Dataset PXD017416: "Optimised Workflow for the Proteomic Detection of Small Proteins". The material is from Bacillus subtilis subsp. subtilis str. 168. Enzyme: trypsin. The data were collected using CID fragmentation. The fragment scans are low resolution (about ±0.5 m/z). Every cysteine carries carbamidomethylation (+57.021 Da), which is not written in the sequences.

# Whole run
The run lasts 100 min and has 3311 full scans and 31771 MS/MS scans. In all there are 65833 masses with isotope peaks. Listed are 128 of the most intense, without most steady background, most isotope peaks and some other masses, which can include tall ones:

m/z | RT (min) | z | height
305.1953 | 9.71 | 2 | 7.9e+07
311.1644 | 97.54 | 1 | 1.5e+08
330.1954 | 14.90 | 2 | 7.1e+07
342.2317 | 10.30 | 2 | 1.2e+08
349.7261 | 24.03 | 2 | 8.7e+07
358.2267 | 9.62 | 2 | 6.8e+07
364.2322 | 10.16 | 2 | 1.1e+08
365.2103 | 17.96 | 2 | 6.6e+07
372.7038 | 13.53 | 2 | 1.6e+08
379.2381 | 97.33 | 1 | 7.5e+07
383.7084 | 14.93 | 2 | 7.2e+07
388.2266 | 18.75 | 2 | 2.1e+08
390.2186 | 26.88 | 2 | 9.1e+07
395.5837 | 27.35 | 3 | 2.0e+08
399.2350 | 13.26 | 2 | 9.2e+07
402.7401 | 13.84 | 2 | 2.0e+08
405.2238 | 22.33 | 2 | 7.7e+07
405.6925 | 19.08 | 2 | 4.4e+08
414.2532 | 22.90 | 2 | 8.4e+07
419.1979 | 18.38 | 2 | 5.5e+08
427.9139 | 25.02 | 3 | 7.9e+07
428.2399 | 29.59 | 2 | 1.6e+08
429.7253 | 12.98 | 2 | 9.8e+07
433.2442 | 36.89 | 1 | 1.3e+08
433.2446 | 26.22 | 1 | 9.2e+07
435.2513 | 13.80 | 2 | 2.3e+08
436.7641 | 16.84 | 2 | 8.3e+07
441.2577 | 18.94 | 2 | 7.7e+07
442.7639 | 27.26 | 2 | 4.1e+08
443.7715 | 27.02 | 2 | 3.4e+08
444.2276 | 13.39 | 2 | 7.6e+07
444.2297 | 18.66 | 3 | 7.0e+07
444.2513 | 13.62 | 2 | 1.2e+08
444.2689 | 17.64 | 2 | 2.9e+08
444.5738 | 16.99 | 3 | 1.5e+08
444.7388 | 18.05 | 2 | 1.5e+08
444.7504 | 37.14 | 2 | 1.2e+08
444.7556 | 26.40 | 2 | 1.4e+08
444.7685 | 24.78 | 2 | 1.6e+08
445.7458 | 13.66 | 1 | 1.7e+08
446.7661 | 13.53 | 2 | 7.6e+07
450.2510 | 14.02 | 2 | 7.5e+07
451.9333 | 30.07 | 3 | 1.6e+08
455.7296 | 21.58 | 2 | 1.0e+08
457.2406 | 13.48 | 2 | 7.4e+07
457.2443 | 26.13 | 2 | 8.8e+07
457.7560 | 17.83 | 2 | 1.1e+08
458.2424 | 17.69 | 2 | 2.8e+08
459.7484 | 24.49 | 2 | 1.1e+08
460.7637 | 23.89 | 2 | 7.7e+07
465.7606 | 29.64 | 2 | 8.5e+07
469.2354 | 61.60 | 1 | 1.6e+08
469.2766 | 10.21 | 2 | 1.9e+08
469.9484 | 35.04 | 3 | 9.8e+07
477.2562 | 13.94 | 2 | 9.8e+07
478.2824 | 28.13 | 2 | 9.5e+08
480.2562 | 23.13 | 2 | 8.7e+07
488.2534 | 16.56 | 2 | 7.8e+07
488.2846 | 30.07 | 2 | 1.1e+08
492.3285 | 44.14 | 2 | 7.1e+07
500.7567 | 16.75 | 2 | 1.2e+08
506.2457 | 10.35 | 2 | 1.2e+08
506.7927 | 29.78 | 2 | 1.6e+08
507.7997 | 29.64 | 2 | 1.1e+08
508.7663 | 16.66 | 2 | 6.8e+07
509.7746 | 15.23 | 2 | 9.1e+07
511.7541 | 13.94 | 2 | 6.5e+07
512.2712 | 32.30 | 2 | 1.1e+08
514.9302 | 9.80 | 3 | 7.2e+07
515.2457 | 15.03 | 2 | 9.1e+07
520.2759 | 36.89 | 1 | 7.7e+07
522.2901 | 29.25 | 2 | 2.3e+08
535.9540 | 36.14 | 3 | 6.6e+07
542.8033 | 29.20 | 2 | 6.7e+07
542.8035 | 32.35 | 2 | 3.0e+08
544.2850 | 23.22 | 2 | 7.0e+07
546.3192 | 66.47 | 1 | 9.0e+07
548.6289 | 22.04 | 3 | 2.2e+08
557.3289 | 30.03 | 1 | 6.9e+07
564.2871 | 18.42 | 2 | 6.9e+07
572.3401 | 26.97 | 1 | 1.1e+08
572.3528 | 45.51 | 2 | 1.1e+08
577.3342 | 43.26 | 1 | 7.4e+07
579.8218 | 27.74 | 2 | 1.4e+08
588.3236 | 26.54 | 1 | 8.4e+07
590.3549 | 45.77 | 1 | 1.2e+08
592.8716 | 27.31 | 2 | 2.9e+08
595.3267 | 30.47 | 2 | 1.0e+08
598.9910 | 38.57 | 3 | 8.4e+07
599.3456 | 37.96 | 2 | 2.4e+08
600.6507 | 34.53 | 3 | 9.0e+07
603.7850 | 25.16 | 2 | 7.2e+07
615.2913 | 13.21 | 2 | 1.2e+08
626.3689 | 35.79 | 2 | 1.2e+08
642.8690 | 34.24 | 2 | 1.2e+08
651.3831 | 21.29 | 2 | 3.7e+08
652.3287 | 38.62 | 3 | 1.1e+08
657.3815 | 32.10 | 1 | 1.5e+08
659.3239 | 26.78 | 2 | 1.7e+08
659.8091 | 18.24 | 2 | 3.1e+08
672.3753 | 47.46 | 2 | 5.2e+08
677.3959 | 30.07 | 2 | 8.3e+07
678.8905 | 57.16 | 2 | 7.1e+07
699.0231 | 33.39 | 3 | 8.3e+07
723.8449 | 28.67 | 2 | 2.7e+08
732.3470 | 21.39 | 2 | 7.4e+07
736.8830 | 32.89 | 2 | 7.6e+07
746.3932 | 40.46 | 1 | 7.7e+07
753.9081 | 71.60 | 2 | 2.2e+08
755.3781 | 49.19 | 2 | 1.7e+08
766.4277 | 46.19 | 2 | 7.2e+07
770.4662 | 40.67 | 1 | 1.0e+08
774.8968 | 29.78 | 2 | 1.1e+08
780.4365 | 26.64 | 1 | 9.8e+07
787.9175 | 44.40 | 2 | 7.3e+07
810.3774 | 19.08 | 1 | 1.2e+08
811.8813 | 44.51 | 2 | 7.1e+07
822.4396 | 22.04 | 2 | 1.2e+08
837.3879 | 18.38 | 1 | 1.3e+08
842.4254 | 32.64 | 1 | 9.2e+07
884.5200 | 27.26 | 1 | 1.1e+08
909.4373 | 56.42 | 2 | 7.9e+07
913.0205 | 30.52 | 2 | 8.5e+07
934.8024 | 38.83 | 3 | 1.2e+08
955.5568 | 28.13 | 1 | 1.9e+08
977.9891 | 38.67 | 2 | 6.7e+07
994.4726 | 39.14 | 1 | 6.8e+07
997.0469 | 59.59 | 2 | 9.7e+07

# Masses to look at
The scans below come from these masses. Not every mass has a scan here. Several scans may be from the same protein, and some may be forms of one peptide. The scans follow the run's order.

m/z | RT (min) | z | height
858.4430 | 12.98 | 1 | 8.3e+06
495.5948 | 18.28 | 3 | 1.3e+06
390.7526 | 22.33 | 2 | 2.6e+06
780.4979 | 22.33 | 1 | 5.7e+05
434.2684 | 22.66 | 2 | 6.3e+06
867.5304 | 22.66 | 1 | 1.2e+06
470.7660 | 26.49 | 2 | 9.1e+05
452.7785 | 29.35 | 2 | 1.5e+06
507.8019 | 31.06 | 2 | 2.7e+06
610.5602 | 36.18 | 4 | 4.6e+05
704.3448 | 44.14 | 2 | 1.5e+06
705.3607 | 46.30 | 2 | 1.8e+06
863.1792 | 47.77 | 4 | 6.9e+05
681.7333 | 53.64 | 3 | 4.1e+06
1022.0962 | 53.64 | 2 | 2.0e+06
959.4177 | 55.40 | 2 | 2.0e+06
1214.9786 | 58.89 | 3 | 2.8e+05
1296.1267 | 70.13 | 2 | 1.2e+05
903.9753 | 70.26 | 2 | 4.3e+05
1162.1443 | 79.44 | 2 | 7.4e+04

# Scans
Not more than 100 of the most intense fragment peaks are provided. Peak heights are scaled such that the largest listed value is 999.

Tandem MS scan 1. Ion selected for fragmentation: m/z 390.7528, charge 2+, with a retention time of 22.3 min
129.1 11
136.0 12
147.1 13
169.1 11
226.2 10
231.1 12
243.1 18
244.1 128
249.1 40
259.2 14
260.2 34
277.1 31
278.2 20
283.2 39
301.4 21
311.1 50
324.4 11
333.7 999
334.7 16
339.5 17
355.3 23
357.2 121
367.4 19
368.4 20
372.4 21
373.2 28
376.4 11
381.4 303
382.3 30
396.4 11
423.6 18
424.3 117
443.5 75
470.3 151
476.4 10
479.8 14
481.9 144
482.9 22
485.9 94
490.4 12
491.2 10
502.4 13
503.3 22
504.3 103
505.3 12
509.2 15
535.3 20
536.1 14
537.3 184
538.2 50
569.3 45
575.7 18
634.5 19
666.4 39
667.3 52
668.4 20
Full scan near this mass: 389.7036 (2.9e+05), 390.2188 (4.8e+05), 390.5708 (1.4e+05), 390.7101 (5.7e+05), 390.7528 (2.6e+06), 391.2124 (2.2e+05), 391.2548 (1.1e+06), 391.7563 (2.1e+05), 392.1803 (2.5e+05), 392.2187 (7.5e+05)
ID: GGPVIIPK - 0.99
Source protein: Lactate utilization protein C (lutC, O32259)
Fragment ions: y_2 = 244.1; y_3 = 357.2; y_4 = 470.3; y_5 = 569.3; y_6 = 666.4; y_6++ = 333.7; b_4 = 311.1; b_5 = 424.3; b_6 = 537.3; a_4 = 283.2; precursor-H2O++ = 381.4; b_6 isotope = 538.2

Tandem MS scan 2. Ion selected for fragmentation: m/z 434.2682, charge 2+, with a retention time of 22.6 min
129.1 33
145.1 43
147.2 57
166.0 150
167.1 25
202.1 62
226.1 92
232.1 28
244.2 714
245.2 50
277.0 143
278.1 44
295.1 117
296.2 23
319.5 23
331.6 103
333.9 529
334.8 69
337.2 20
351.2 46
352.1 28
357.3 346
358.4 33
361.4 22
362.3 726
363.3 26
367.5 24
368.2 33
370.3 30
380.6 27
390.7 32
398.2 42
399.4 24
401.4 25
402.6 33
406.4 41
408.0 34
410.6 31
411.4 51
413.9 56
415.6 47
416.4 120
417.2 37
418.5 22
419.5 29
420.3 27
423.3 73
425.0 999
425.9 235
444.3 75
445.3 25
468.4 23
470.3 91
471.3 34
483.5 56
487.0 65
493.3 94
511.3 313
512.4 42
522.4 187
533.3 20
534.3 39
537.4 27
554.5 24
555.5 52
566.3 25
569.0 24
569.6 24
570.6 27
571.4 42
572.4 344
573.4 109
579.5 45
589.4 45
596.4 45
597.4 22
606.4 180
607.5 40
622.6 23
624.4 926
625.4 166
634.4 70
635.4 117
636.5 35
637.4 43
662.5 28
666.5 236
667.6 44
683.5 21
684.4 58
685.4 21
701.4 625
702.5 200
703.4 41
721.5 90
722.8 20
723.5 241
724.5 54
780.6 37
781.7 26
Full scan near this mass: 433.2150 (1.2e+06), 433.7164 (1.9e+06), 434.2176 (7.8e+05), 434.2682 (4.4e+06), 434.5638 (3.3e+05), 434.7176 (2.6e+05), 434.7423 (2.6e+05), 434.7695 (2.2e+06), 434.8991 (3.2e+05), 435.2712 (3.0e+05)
Against scan 1, the neutral mass is about 87.03 Da heavier. Recurring here: scan 1's y_2, y_3, y_4, y_6 and y_6++. Moved by the same mass: scan 1's b_4 to 398.2 (b_5 here), b_5 to 511.3 (b_6 here), b_6 to 624.4 (b_7 here).
ID: SGGPVIIPK - 0.99
Source protein: Lactate utilization protein C (lutC, O32259)
Fragment ions: y_1 = 147.2; y_2 = 244.2; y_3 = 357.3; y_4 = 470.3; y_6 = 666.5; y_6++ = 333.9; y_7 = 723.5; y_7++ = 362.3; y_8 = 780.6; b_2 = 145.1; b_3 = 202.1; b_5 = 398.2; b_6 = 511.3; b_7 = 624.4; b_8 = 721.5; y_1-H2O = 129.1; y_2-H2O = 226.1; b_6-H2O = 493.3; b_7-H2O = 606.4; precursor-H2O++ = 425.0; y_3 isotope = 358.4; y_4 isotope = 471.3; b_6 isotope = 512.4; b_7-H2O isotope = 607.5; b_7 isotope = 625.4; y_6 isotope = 667.6; y_7 isotope = 724.5

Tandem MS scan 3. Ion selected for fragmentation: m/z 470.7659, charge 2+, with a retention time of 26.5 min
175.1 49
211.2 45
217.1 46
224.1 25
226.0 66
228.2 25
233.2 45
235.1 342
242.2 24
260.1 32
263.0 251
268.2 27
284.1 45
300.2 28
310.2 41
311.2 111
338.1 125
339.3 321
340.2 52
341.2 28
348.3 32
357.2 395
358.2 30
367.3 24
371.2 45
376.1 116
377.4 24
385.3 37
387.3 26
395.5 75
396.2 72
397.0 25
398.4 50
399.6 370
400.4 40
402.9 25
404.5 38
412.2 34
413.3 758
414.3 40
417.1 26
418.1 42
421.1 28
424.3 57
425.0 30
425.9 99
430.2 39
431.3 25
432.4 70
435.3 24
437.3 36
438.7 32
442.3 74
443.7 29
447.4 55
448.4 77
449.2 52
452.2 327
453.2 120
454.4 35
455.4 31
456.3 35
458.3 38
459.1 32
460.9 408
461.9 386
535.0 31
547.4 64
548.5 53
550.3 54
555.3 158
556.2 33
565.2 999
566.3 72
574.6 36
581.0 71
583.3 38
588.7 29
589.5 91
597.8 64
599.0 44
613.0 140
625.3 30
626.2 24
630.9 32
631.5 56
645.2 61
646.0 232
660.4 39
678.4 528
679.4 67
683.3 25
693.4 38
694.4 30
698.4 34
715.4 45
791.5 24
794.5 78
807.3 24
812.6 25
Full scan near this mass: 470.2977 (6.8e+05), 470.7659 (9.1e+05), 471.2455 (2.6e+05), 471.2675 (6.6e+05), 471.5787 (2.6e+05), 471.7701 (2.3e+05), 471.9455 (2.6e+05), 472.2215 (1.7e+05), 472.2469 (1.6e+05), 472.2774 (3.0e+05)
ID: DFIVRYK - 0.90
Source protein: Isoleucine--tRNA ligase (ileS, Q45477)
Fragment ions: y_2 = 310.2; y_4 = 565.2; y_5 = 678.4; y_6++ = 413.3; b_2 = 263.0; b_3 = 376.1; a_2 = 235.1; y_4 isotope = 566.3; y_5 isotope = 679.4

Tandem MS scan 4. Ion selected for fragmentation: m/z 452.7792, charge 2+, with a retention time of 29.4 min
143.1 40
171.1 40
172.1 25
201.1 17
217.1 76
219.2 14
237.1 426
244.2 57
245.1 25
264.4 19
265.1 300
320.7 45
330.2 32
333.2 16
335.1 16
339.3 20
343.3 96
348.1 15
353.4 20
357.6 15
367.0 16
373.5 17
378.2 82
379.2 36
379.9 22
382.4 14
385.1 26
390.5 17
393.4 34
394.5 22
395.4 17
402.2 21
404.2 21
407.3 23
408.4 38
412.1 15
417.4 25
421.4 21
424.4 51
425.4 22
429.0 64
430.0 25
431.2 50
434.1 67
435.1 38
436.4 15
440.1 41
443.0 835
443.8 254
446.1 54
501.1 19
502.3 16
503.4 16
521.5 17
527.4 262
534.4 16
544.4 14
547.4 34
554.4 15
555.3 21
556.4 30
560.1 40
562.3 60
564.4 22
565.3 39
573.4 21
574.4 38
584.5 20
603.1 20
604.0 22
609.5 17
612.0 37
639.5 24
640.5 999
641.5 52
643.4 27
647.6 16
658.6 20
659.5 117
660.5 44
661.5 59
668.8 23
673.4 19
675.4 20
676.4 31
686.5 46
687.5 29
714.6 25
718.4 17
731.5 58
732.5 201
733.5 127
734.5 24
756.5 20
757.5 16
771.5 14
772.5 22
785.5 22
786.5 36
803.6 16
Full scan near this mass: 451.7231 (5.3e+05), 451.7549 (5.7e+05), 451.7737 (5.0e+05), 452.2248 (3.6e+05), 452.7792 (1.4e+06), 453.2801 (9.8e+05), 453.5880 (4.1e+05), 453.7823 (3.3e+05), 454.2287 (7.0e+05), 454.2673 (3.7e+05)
ID: TYIAIVPK - 0.95
Source protein: Lactate utilization protein C (lutC, O32259)
Fragment ions: y_2 = 244.2; y_3 = 343.3; y_5 = 527.4; y_6 = 640.5; b_2 = 265.1; b_3 = 378.2; b_5 = 562.3; y_7-NH3 = 786.5; b_6-H2O = 643.4; a_2 = 237.1; y_6 isotope = 641.5

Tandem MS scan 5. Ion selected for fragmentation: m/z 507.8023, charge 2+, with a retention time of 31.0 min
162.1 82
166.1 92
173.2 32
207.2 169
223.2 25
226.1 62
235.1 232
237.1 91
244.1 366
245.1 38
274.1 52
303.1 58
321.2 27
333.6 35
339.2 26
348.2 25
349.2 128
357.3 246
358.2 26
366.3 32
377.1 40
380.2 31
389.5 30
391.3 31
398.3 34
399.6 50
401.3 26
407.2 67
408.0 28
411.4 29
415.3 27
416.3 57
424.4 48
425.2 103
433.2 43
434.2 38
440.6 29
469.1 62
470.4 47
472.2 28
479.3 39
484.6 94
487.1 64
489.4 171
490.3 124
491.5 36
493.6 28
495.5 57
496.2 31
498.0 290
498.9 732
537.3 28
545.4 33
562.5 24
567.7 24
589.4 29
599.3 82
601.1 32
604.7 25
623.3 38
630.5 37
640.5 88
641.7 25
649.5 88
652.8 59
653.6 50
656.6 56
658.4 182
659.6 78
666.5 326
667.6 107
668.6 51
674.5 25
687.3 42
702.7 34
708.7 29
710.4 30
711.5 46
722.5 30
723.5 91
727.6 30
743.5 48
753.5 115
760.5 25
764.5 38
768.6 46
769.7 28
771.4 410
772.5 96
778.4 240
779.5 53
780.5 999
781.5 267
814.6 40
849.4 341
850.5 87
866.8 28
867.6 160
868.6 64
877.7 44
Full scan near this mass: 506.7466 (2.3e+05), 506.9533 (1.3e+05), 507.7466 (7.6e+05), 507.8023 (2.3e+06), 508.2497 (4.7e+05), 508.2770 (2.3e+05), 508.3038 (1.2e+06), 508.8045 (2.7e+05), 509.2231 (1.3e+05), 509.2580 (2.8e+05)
Relative to scan 2, this peptide measures about 147.07 Da heavier. Recurring here: scan 2's y_2, y_3, y_4, y_6, y_7 and y_8. Shifted by that mass: that scan's b_3 to 349.2 (b_4 here), b_5 to 545.4 (b_6 here), b_6 to 658.4 (b_7 here), b_7 to 771.4 (b_8 here).
ID: FSGGPVIIPK - 0.99
Source protein: Lactate utilization protein C (lutC, O32259)
Fragment ions: y_2 = 244.1; y_3 = 357.3; y_4 = 470.4; y_6 = 666.5; y_7 = 723.5; y_8 = 780.5; y_9 = 867.6; b_2 = 235.1; b_4 = 349.2; b_6 = 545.4; b_7 = 658.4; b_8 = 771.4; y_6-NH3 = 649.5; b_3-H2O = 274.1; b_8-H2O = 753.5; a_2 = 207.2; a_4 = 321.2; precursor-H2O++ = 498.9; y_3 isotope = 358.2; b_7 isotope = 659.6; y_6 isotope = 667.6; b_8 isotope = 772.5; y_8 isotope = 781.5

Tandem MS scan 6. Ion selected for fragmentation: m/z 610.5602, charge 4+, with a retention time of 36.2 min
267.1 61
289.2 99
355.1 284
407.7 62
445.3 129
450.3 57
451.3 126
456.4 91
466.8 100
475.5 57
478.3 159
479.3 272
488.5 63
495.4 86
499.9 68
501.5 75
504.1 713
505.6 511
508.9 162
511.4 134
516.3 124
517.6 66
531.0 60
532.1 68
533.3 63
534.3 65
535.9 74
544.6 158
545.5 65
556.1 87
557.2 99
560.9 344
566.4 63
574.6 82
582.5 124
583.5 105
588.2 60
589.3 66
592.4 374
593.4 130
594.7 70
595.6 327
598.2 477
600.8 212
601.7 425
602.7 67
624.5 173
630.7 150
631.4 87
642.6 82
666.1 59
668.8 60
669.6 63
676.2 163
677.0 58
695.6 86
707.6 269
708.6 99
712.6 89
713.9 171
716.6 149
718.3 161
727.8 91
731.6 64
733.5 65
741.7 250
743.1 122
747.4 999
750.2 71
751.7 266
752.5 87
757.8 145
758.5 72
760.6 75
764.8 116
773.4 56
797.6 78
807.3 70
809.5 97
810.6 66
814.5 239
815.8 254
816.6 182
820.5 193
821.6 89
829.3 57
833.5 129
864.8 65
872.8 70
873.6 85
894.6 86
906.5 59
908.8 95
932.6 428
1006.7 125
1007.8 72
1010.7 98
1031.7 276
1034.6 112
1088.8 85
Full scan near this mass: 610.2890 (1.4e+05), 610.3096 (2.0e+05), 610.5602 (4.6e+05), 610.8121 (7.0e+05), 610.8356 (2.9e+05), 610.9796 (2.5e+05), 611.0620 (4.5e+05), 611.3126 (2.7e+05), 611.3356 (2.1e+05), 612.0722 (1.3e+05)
ID: not identified

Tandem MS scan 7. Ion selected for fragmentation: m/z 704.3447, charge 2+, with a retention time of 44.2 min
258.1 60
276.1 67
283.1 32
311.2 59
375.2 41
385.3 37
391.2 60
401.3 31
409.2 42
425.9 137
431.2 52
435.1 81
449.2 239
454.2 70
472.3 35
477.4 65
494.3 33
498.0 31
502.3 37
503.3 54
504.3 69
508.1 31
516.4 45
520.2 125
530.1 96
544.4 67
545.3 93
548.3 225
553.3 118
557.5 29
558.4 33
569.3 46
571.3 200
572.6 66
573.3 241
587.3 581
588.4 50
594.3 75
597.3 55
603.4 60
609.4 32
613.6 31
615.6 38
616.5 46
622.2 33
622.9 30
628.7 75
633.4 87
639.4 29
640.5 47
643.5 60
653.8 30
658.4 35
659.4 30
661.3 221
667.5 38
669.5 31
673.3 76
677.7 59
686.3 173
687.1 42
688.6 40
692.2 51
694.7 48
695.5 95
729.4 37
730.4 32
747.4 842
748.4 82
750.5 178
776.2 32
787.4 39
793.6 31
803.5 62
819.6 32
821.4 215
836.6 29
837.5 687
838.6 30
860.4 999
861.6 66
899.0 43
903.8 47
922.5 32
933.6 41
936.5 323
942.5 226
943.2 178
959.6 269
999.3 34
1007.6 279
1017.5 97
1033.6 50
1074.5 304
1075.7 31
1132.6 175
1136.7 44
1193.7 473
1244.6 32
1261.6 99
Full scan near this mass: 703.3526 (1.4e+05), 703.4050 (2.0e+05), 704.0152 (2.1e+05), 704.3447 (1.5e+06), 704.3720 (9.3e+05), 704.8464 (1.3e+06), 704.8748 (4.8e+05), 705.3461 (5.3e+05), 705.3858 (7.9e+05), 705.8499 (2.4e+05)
ID: YGLDVLCPVDEK - 0.99
Source protein: Isoleucine--tRNA ligase (ileS, Q45477)
Fragment ions: y_2 = 276.1; y_3 = 391.2; y_5 = 587.3; y_6 = 747.4; y_7 = 860.4; y_8 = 959.6; y_9 = 1074.5; y_11 = 1244.6; b_4 = 449.2; b_5 = 548.3; b_6 = 661.3; b_7 = 821.4; b_9 = 1017.5; b_10 = 1132.6; b_11 = 1261.6; y_5-H2O = 569.3; y_6-H2O = 729.4; y_8-NH3 = 942.5; b_4-H2O = 431.2; b_5-H2O = 530.1; a_5 = 520.2; precursor-H2O++ = 695.5; y_5 isotope = 588.4; y_6 isotope = 748.4; y_7 isotope = 861.6; y_9 isotope = 1075.7

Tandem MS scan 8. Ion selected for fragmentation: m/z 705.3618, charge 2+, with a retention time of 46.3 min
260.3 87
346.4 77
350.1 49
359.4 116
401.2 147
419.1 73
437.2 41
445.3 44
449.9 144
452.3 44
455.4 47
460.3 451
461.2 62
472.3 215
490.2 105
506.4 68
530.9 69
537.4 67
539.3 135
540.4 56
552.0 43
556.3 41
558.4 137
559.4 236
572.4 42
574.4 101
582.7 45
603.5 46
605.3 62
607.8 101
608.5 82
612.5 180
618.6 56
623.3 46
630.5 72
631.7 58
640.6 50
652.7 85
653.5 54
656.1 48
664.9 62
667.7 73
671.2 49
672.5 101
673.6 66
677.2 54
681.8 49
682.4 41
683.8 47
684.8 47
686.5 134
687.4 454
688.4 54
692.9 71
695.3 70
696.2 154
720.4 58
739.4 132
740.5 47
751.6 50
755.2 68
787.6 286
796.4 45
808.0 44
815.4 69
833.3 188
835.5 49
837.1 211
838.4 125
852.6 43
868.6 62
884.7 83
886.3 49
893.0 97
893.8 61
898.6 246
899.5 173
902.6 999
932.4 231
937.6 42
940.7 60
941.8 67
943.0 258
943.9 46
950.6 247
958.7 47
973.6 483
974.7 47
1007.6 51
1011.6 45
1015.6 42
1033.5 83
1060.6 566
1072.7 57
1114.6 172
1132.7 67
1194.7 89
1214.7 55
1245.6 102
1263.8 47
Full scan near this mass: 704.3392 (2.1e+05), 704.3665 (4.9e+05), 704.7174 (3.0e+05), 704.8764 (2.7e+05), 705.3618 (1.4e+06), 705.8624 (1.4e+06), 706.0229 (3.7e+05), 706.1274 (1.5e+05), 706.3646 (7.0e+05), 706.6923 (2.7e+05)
ID: EGYSADDLVTVLK - 0.99
Source protein: Lactate utilization protein C (lutC, O32259)
Fragment ions: y_2 = 260.3; y_3 = 359.4; y_4 = 460.3; y_5 = 559.4; y_6 = 672.5; y_7 = 787.6; y_8 = 902.6; y_9 = 973.6; y_10 = 1060.6; y_11++ = 612.5; b_3 = 350.1; b_4 = 437.2; b_6 = 623.3; b_9 = 950.6; b_4-H2O = 419.1; b_5-H2O = 490.2; b_6-H2O = 605.3; b_7-H2O = 720.4; b_8-H2O = 833.3; b_9-H2O = 932.4; b_10-H2O = 1033.5; b_12-H2O = 1245.6; precursor-H2O++ = 696.2; y_4 isotope = 461.2; y_9 isotope = 974.7

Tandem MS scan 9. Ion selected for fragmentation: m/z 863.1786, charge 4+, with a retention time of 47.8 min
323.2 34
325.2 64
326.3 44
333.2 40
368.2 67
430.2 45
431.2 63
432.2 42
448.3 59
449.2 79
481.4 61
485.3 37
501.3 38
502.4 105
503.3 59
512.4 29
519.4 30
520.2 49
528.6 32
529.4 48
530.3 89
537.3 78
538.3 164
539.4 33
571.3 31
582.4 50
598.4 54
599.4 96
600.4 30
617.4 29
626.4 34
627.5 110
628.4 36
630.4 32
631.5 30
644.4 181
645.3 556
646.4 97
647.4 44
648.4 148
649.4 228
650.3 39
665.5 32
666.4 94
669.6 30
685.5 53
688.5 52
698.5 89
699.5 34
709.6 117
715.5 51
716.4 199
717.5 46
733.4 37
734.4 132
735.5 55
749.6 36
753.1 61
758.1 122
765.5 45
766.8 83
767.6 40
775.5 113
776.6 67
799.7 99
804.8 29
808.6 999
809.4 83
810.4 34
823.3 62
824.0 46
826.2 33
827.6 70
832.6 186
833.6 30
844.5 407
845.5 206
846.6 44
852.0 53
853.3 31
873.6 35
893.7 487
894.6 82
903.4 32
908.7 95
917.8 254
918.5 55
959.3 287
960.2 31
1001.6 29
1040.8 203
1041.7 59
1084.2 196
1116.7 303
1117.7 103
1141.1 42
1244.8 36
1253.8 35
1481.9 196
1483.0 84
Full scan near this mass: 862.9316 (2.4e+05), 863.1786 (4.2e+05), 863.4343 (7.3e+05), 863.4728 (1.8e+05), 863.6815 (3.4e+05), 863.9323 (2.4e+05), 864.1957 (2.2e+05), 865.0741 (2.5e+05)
ID: ISPIRGGTDGSQLSYMGLPTPNIFTGGENFHGK as its M+1 isotope - 0.35; ISPIRGGTDGSQLSYMGLPTPN[Deamidated]IFTGGENFHGK - 0.30; ISPIRGGTDGSQLSYMGLPTPNIFTGGEN[Deamidated]FHGK - 0.15; something unlisted - 0.20
Source protein: Peptidase T (pepT, P55179), if the peptide is right
Fragment ions under the best match: y_13++ = 709.6; y_15++ = 808.6; y_17++ = 893.7; y_18++ = 959.3; y_19++ = 1040.8; y_20++ = 1084.2; b_15++ = 766.8; b_18++ = 917.8; y_3-H2O = 323.2; b_8-NH3 = 765.5; b_18-H2O++ = 908.7; b_16++ or y_23+++ = 832.6

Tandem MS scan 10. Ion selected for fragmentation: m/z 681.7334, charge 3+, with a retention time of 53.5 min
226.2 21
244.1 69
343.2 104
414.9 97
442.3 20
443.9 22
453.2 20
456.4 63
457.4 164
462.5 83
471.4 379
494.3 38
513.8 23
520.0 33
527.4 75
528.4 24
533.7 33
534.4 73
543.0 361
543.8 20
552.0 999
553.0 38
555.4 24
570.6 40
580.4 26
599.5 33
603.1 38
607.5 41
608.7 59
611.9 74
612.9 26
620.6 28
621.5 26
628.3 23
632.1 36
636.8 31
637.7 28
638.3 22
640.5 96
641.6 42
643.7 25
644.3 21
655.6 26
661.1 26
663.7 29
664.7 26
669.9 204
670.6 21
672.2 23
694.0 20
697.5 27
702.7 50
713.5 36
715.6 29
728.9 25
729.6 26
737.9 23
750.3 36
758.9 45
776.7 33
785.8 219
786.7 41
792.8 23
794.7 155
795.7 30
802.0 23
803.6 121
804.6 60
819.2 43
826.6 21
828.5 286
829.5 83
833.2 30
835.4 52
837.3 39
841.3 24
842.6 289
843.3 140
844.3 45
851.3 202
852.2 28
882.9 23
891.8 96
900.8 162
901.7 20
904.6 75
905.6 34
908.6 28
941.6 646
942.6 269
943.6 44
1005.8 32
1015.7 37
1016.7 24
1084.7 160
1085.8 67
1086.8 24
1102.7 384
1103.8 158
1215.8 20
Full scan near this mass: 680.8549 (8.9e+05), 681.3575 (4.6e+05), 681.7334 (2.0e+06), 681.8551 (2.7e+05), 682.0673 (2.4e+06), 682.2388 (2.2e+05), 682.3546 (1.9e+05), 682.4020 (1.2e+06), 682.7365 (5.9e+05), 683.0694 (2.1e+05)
Compared with scan 4, the neutral mass is about 1138.63 Da heavier. Shared peaks include that scan's y_3, y_5 and y_6.
ID: DIGRSVSLLPTTYIAIVPK - 0.99
Source protein: Lactate utilization protein C (lutC, O32259)
Fragment ions: y_3 = 343.2; y_4 = 456.4; y_5 = 527.4; y_6 = 640.5; y_7 = 803.6; y_8 = 904.6; y_10 = 1102.7; y_10++ = 552.0; y_11 = 1215.8; b_4 = 442.3; b_7 = 715.6; b_8 = 828.5; b_8++ = 414.9; b_9 = 941.6; b_9++ = 471.4; b_10++ = 520.0; b_15++ = 794.7; b_16++ = 851.3; b_17++ = 900.8; y_2-H2O = 226.2; y_10-H2O = 1084.7; y_10-H2O++ = 543.0; b_7-H2O = 697.5; b_9-H2O++ = 462.5; b_15-H2O++ = 785.8; b_17-H2O++ = 891.8; y_5 isotope = 528.4; y_6 isotope = 641.6; y_7 isotope = 804.6; b_8 isotope = 829.5; y_8 isotope = 905.6; b_9 isotope = 942.6; y_10-H2O isotope = 1085.8; y_10 isotope = 1103.8

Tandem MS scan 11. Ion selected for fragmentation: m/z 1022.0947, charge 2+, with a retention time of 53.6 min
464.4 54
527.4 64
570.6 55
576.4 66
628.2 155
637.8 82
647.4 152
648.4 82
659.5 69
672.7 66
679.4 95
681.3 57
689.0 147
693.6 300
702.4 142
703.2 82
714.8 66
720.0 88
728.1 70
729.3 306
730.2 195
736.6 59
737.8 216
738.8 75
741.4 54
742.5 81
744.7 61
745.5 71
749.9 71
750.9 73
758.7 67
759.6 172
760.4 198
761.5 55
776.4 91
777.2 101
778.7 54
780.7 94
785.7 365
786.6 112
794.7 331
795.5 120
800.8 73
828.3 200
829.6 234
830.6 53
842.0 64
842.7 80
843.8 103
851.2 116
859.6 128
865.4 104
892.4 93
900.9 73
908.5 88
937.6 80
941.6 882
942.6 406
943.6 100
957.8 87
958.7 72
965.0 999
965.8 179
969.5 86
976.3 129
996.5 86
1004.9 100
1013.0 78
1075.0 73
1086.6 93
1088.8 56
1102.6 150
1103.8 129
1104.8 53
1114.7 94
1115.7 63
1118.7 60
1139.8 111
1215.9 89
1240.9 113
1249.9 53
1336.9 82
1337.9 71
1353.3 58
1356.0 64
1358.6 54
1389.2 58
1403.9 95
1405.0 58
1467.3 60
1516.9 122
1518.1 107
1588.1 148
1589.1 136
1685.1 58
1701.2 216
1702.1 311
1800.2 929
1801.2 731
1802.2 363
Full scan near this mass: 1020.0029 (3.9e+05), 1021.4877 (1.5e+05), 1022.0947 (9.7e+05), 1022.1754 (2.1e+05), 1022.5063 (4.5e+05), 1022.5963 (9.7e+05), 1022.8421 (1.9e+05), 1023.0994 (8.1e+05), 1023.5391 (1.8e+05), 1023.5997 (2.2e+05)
Same neutral mass as scan 10, at another charge and at about the same time. The peaks in common include that scan's b_8, b_9, b_15++, b_16++, y_5, y_10 and y_11.
ID: DIGRSVSLLPTTYIAIVPK - 0.99
Source protein: Lactate utilization protein C (lutC, O32259)
Fragment ions: y_5 = 527.4; y_10 = 1102.6; y_11 = 1215.9; y_18++ = 965.0; b_6 = 628.2; b_8 = 828.3; b_9 = 941.6; b_11 = 1139.8; b_12 = 1240.9; b_13 = 1403.9; b_14 = 1516.9; b_15 = 1588.1; b_15++ = 794.7; b_16 = 1701.2; b_16++ = 851.2; b_17 = 1800.2; y_7-H2O or b_15-H2O++ = 785.7; b_9 isotope = 942.6; y_10 isotope = 1103.8; b_13 isotope = 1405.0; b_14 isotope = 1518.1; b_15 isotope = 1589.1; b_17 isotope = 1801.2

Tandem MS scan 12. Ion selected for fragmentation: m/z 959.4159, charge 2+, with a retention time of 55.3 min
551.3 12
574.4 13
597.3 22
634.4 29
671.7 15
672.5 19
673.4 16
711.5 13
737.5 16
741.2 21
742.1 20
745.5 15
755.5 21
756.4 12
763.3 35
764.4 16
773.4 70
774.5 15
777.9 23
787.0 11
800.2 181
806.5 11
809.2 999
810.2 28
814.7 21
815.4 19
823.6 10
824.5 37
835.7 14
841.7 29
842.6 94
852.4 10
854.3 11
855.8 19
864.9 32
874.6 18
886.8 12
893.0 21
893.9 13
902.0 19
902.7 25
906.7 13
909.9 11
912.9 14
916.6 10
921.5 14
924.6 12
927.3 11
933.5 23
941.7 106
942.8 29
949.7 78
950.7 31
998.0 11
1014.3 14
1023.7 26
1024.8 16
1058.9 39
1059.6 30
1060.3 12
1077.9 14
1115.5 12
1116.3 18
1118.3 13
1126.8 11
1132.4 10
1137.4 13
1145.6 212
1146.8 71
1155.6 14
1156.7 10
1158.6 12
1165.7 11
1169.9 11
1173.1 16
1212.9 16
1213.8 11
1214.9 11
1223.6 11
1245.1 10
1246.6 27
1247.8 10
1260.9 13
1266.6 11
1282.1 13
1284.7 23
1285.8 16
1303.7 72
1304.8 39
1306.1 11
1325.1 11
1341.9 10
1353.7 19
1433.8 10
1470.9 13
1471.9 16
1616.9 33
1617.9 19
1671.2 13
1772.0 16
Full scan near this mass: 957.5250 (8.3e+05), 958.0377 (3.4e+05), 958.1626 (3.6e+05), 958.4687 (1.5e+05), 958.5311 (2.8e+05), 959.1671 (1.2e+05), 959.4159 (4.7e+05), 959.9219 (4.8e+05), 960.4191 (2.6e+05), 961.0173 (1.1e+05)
ID: DWPSEGTPVWEWDADK - 0.99
Source protein: Lactate utilization protein C (lutC, O32259)
Fragment ions: y_5 = 634.4; y_6 = 763.3; y_7 = 949.7; y_9 = 1145.6; y_10 = 1246.6; y_11 = 1303.7; y_14 = 1616.9; y_14++ = 809.2; b_7 = 773.4; b_11 = 1284.7; y_14-H2O++ = 800.2; y_15-H2O++ = 893.0; b_5-H2O = 597.3; b_7-H2O = 755.5; a_8 = 842.6; b_7-H2O isotope = 756.4; y_6 isotope = 764.4; b_7 isotope = 774.5; y_9 isotope = 1146.8; y_11 isotope = 1304.8; y_14 isotope = 1617.9

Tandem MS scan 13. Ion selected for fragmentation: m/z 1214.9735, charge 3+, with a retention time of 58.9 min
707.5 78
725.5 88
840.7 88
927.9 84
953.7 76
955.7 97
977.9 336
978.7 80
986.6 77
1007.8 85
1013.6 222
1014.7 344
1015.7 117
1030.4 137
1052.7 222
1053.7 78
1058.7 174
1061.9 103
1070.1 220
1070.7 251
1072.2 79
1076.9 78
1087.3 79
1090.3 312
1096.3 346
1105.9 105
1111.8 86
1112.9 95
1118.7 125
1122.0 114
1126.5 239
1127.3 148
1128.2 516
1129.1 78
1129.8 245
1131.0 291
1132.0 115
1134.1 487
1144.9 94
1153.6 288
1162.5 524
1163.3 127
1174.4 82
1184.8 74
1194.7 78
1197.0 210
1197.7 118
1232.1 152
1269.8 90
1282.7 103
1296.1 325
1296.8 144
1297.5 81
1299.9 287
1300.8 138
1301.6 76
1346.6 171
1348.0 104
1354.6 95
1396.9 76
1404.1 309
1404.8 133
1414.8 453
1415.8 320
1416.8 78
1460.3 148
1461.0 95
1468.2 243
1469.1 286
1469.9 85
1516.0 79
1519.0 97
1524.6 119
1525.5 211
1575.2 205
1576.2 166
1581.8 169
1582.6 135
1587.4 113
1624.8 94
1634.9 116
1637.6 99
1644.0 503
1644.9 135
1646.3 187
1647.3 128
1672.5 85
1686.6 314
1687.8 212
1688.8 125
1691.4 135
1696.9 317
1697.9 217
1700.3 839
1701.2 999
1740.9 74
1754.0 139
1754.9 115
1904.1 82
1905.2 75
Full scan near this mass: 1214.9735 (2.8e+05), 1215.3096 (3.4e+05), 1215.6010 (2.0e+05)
ID: IHTELIETDSTGLYDALREQ[Deamidated]VSRFSGGPVIIPK - 0.25; IHTELIETDSTGLYDALR[Deamidated]EQVSRFSGGPVIIPK - 0.10; something unlisted - 0.65
The peaks do not settle the modification site.
Source protein: Lactate utilization protein C (lutC, O32259), if the peptide is right
Fragment ions under the best match: y_10 = 1014.7; y_18++ = 977.9; y_24++ = 1296.1; y_26++ = 1404.1; y_27++ = 1469.1; y_28++ = 1525.5; y_29++ = 1581.8; y_30++ = 1646.3; y_31++ = 1696.9; b_6 = 707.5; b_12 = 1297.5; b_29++ = 1587.4; b_30++ = 1644.0; b_30+++ = 1096.3; b_31++ = 1700.3; b_31+++ = 1134.1; b_19-H2O++ = 1070.7; b_21-H2O++ = 1184.8; y_10 isotope = 1015.7

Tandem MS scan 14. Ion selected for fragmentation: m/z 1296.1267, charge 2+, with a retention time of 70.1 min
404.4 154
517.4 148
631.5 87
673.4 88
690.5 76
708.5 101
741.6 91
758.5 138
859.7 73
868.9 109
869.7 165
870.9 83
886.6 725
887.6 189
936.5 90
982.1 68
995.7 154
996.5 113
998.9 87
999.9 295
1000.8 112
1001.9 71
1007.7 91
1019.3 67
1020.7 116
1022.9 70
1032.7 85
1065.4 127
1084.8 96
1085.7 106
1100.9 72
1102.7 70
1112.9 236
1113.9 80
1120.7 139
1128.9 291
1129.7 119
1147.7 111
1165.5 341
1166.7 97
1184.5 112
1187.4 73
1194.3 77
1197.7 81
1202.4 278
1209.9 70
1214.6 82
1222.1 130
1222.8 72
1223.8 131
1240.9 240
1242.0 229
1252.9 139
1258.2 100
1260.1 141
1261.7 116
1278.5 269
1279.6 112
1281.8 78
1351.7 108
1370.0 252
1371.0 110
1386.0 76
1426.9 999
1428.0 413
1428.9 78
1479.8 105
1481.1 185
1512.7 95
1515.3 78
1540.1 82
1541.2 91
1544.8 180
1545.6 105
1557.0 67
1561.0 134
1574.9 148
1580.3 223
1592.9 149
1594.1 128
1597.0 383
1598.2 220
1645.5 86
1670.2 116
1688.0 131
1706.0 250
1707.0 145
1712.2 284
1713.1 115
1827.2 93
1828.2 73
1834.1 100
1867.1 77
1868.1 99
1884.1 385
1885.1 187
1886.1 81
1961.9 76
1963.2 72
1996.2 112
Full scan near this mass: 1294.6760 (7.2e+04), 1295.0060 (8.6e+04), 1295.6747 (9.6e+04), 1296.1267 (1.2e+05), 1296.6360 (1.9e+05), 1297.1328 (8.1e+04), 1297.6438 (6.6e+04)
ID: STFGWEGDDGLGEQLIQQILAGEK - 0.90
Source protein: Uncharacterized protein YhfF (yhfF, O07604)
Fragment ions: y_4 = 404.4; y_5 = 517.4; y_7 = 758.5; y_8 = 886.6; y_9 = 999.9; y_10 = 1112.9; y_11 = 1240.9; y_12 = 1370.0; y_13 = 1426.9; y_14 = 1540.1; y_15 = 1597.0; y_16 = 1712.2; y_17 = 1827.2; y_18 = 1884.1; y_21++ = 1128.9; y_22++ = 1202.4; y_23++ = 1252.9; b_6 = 708.5; b_9 = 995.7; b_11 = 1165.5; b_13 = 1351.7; b_14 = 1479.8; b_15 = 1592.9; b_16 = 1706.0; b_17 = 1834.1; b_18 = 1961.9; y_7-NH3 = 741.6; y_8-NH3 = 869.7; y_11-NH3 = 1223.8; y_18-NH3 = 1867.1; y_19-NH3 = 1996.2; b_6-H2O = 690.5; b_11-H2O = 1147.7; b_15-H2O = 1574.9; b_16-H2O = 1688.0; y_8-NH3 isotope = 870.9; y_8 isotope = 887.6; b_9 isotope = 996.5; y_9 isotope = 1000.8; y_10 isotope = 1113.9; y_11 isotope = 1242.0; y_12 isotope = 1371.0; y_13 isotope = 1428.0; y_14 isotope = 1541.2; y_15 isotope = 1598.2; b_16 isotope = 1707.0; y_16 isotope = 1713.1; y_17 isotope = 1828.2; y_18-NH3 isotope = 1868.1; y_18 isotope = 1885.1

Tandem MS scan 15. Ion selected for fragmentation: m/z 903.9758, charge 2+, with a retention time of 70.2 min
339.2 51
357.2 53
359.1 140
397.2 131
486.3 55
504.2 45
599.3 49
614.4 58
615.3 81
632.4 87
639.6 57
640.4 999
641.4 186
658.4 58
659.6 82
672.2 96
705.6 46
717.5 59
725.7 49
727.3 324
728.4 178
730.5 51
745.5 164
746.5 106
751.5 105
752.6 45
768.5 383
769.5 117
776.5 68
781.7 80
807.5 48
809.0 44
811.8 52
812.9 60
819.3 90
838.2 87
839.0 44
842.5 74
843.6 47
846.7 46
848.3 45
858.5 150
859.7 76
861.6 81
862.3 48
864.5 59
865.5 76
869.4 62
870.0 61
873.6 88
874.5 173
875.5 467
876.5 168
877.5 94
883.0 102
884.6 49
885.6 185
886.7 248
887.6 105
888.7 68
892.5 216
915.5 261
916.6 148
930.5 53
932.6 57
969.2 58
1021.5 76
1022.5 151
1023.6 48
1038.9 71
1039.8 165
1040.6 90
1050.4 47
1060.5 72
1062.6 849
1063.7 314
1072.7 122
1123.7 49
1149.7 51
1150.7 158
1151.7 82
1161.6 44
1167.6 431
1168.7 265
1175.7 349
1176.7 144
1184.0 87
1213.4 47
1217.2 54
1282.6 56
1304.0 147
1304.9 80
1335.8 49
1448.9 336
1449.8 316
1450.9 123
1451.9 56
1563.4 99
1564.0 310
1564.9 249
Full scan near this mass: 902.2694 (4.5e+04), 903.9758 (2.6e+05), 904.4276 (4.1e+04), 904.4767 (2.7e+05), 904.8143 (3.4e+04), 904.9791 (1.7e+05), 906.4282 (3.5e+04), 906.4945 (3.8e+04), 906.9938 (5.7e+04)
ID: ENIFQLFFQPALDPK - 0.99
Source protein: Para-nitrobenzyl esterase (pnbA, P37967)
Fragment ions: y_3 = 359.1; y_6 = 640.4; y_7 = 768.5; y_8 = 915.5; y_9 = 1062.6; y_10 = 1175.7; y_11 = 1304.0; y_13 = 1564.0; b_3 = 357.2; b_4 = 504.2; b_5 = 632.4; b_6 = 745.5; b_7 = 892.5; b_8 = 1039.8; b_9 = 1167.6; b_11 = 1335.8; b_12 = 1448.9; y_7-NH3 = 751.5; b_3-H2O = 339.2; b_4-H2O = 486.3; b_5-H2O = 614.4; b_5-NH3 = 615.3; b_6-H2O = 727.3; b_7-H2O = 874.5; b_7-NH3 = 875.5; b_8-H2O = 1021.5; b_8-NH3 = 1022.5; b_9-H2O = 1149.7; b_9-NH3 = 1150.7; a_6 = 717.5; a_7 = 864.5; y_6 isotope = 641.4; y_7-NH3 isotope = 752.6; y_7 isotope = 769.5; b_7-NH3 isotope = 876.5; y_8 isotope = 916.6; b_8-NH3 isotope = 1023.6; b_8 isotope = 1040.6; y_9 isotope = 1063.7; b_9-NH3 isotope = 1151.7; b_9 isotope = 1168.7; y_10 isotope = 1176.7; y_11 isotope = 1304.9; b_12 isotope = 1449.8; y_13 isotope = 1564.9

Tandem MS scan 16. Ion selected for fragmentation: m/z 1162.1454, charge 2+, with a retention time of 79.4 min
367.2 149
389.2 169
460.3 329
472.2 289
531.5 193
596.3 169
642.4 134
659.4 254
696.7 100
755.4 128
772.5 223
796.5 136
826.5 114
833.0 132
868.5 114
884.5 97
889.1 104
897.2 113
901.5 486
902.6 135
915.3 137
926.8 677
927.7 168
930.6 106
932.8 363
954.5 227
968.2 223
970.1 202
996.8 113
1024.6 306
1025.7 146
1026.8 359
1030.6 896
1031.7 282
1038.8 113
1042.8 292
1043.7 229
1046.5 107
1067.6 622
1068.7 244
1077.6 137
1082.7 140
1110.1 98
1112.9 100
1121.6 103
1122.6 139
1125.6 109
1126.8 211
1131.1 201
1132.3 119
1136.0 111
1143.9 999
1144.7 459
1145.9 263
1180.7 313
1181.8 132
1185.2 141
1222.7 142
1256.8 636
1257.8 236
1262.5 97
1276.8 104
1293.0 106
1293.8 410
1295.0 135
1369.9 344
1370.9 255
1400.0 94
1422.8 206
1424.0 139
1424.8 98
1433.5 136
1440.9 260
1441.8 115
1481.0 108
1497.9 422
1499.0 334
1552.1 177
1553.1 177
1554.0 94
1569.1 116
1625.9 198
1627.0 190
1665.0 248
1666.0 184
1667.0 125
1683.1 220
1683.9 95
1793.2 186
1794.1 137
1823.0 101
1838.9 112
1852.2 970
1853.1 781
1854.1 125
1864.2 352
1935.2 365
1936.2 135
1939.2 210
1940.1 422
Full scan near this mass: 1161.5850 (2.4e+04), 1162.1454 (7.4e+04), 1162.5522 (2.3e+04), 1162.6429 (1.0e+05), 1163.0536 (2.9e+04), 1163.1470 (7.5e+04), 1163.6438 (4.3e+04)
ID: unassigned

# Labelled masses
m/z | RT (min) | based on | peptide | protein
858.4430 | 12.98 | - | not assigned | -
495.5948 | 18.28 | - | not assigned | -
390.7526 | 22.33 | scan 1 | GGPVIIPK | lutC
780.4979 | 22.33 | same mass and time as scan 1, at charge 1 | GGPVIIPK | lutC
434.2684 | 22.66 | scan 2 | SGGPVIIPK | lutC
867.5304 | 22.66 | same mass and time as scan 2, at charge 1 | SGGPVIIPK | lutC
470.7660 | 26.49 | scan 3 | DFIVRYK | ileS
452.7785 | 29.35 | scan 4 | TYIAIVPK | lutC
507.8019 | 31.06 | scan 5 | FSGGPVIIPK | lutC
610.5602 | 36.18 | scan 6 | not assigned | -
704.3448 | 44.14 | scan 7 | YGLDVLCPVDEK | ileS
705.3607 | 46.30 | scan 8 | EGYSADDLVTVLK | lutC
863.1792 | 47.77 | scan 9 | ISPIRGGTDGSQLSYMGLPTPNIFTGGENFHGK as its M+1 isotope (only a guess) | pepT, if the peptide is right
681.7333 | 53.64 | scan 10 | DIGRSVSLLPTTYIAIVPK | lutC
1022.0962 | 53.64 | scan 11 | DIGRSVSLLPTTYIAIVPK | lutC
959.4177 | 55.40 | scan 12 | DWPSEGTPVWEWDADK | lutC
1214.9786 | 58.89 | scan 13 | IHTELIETDSTGLYDALREQ[Deamidated]VSRFSGGPVIIPK (only a guess) | lutC, if the peptide is right
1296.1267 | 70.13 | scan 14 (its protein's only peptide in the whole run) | STFGWEGDDGLGEQLIQQILAGEK | yhfF (rests on one peptide)
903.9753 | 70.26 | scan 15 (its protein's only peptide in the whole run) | ENIFQLFFQPALDPK | pnbA (rests on one peptide)
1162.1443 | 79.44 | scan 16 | not assigned | -

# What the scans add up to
- Scans 1, 2, 4, 5, 8, 10, 11 and 12: 7 peptides of Lactate utilization protein C (lutC, O32259). These scans cover residues 44-56, 85-94, 110-125 and 160-178 of its 240 residues. Scan 13 may belong here too.
- Scans 3 and 7: 2 peptides of Isoleucine--tRNA ligase (ileS, Q45477). These scans cover residues 75-81 and 340-351 of its 921 residues.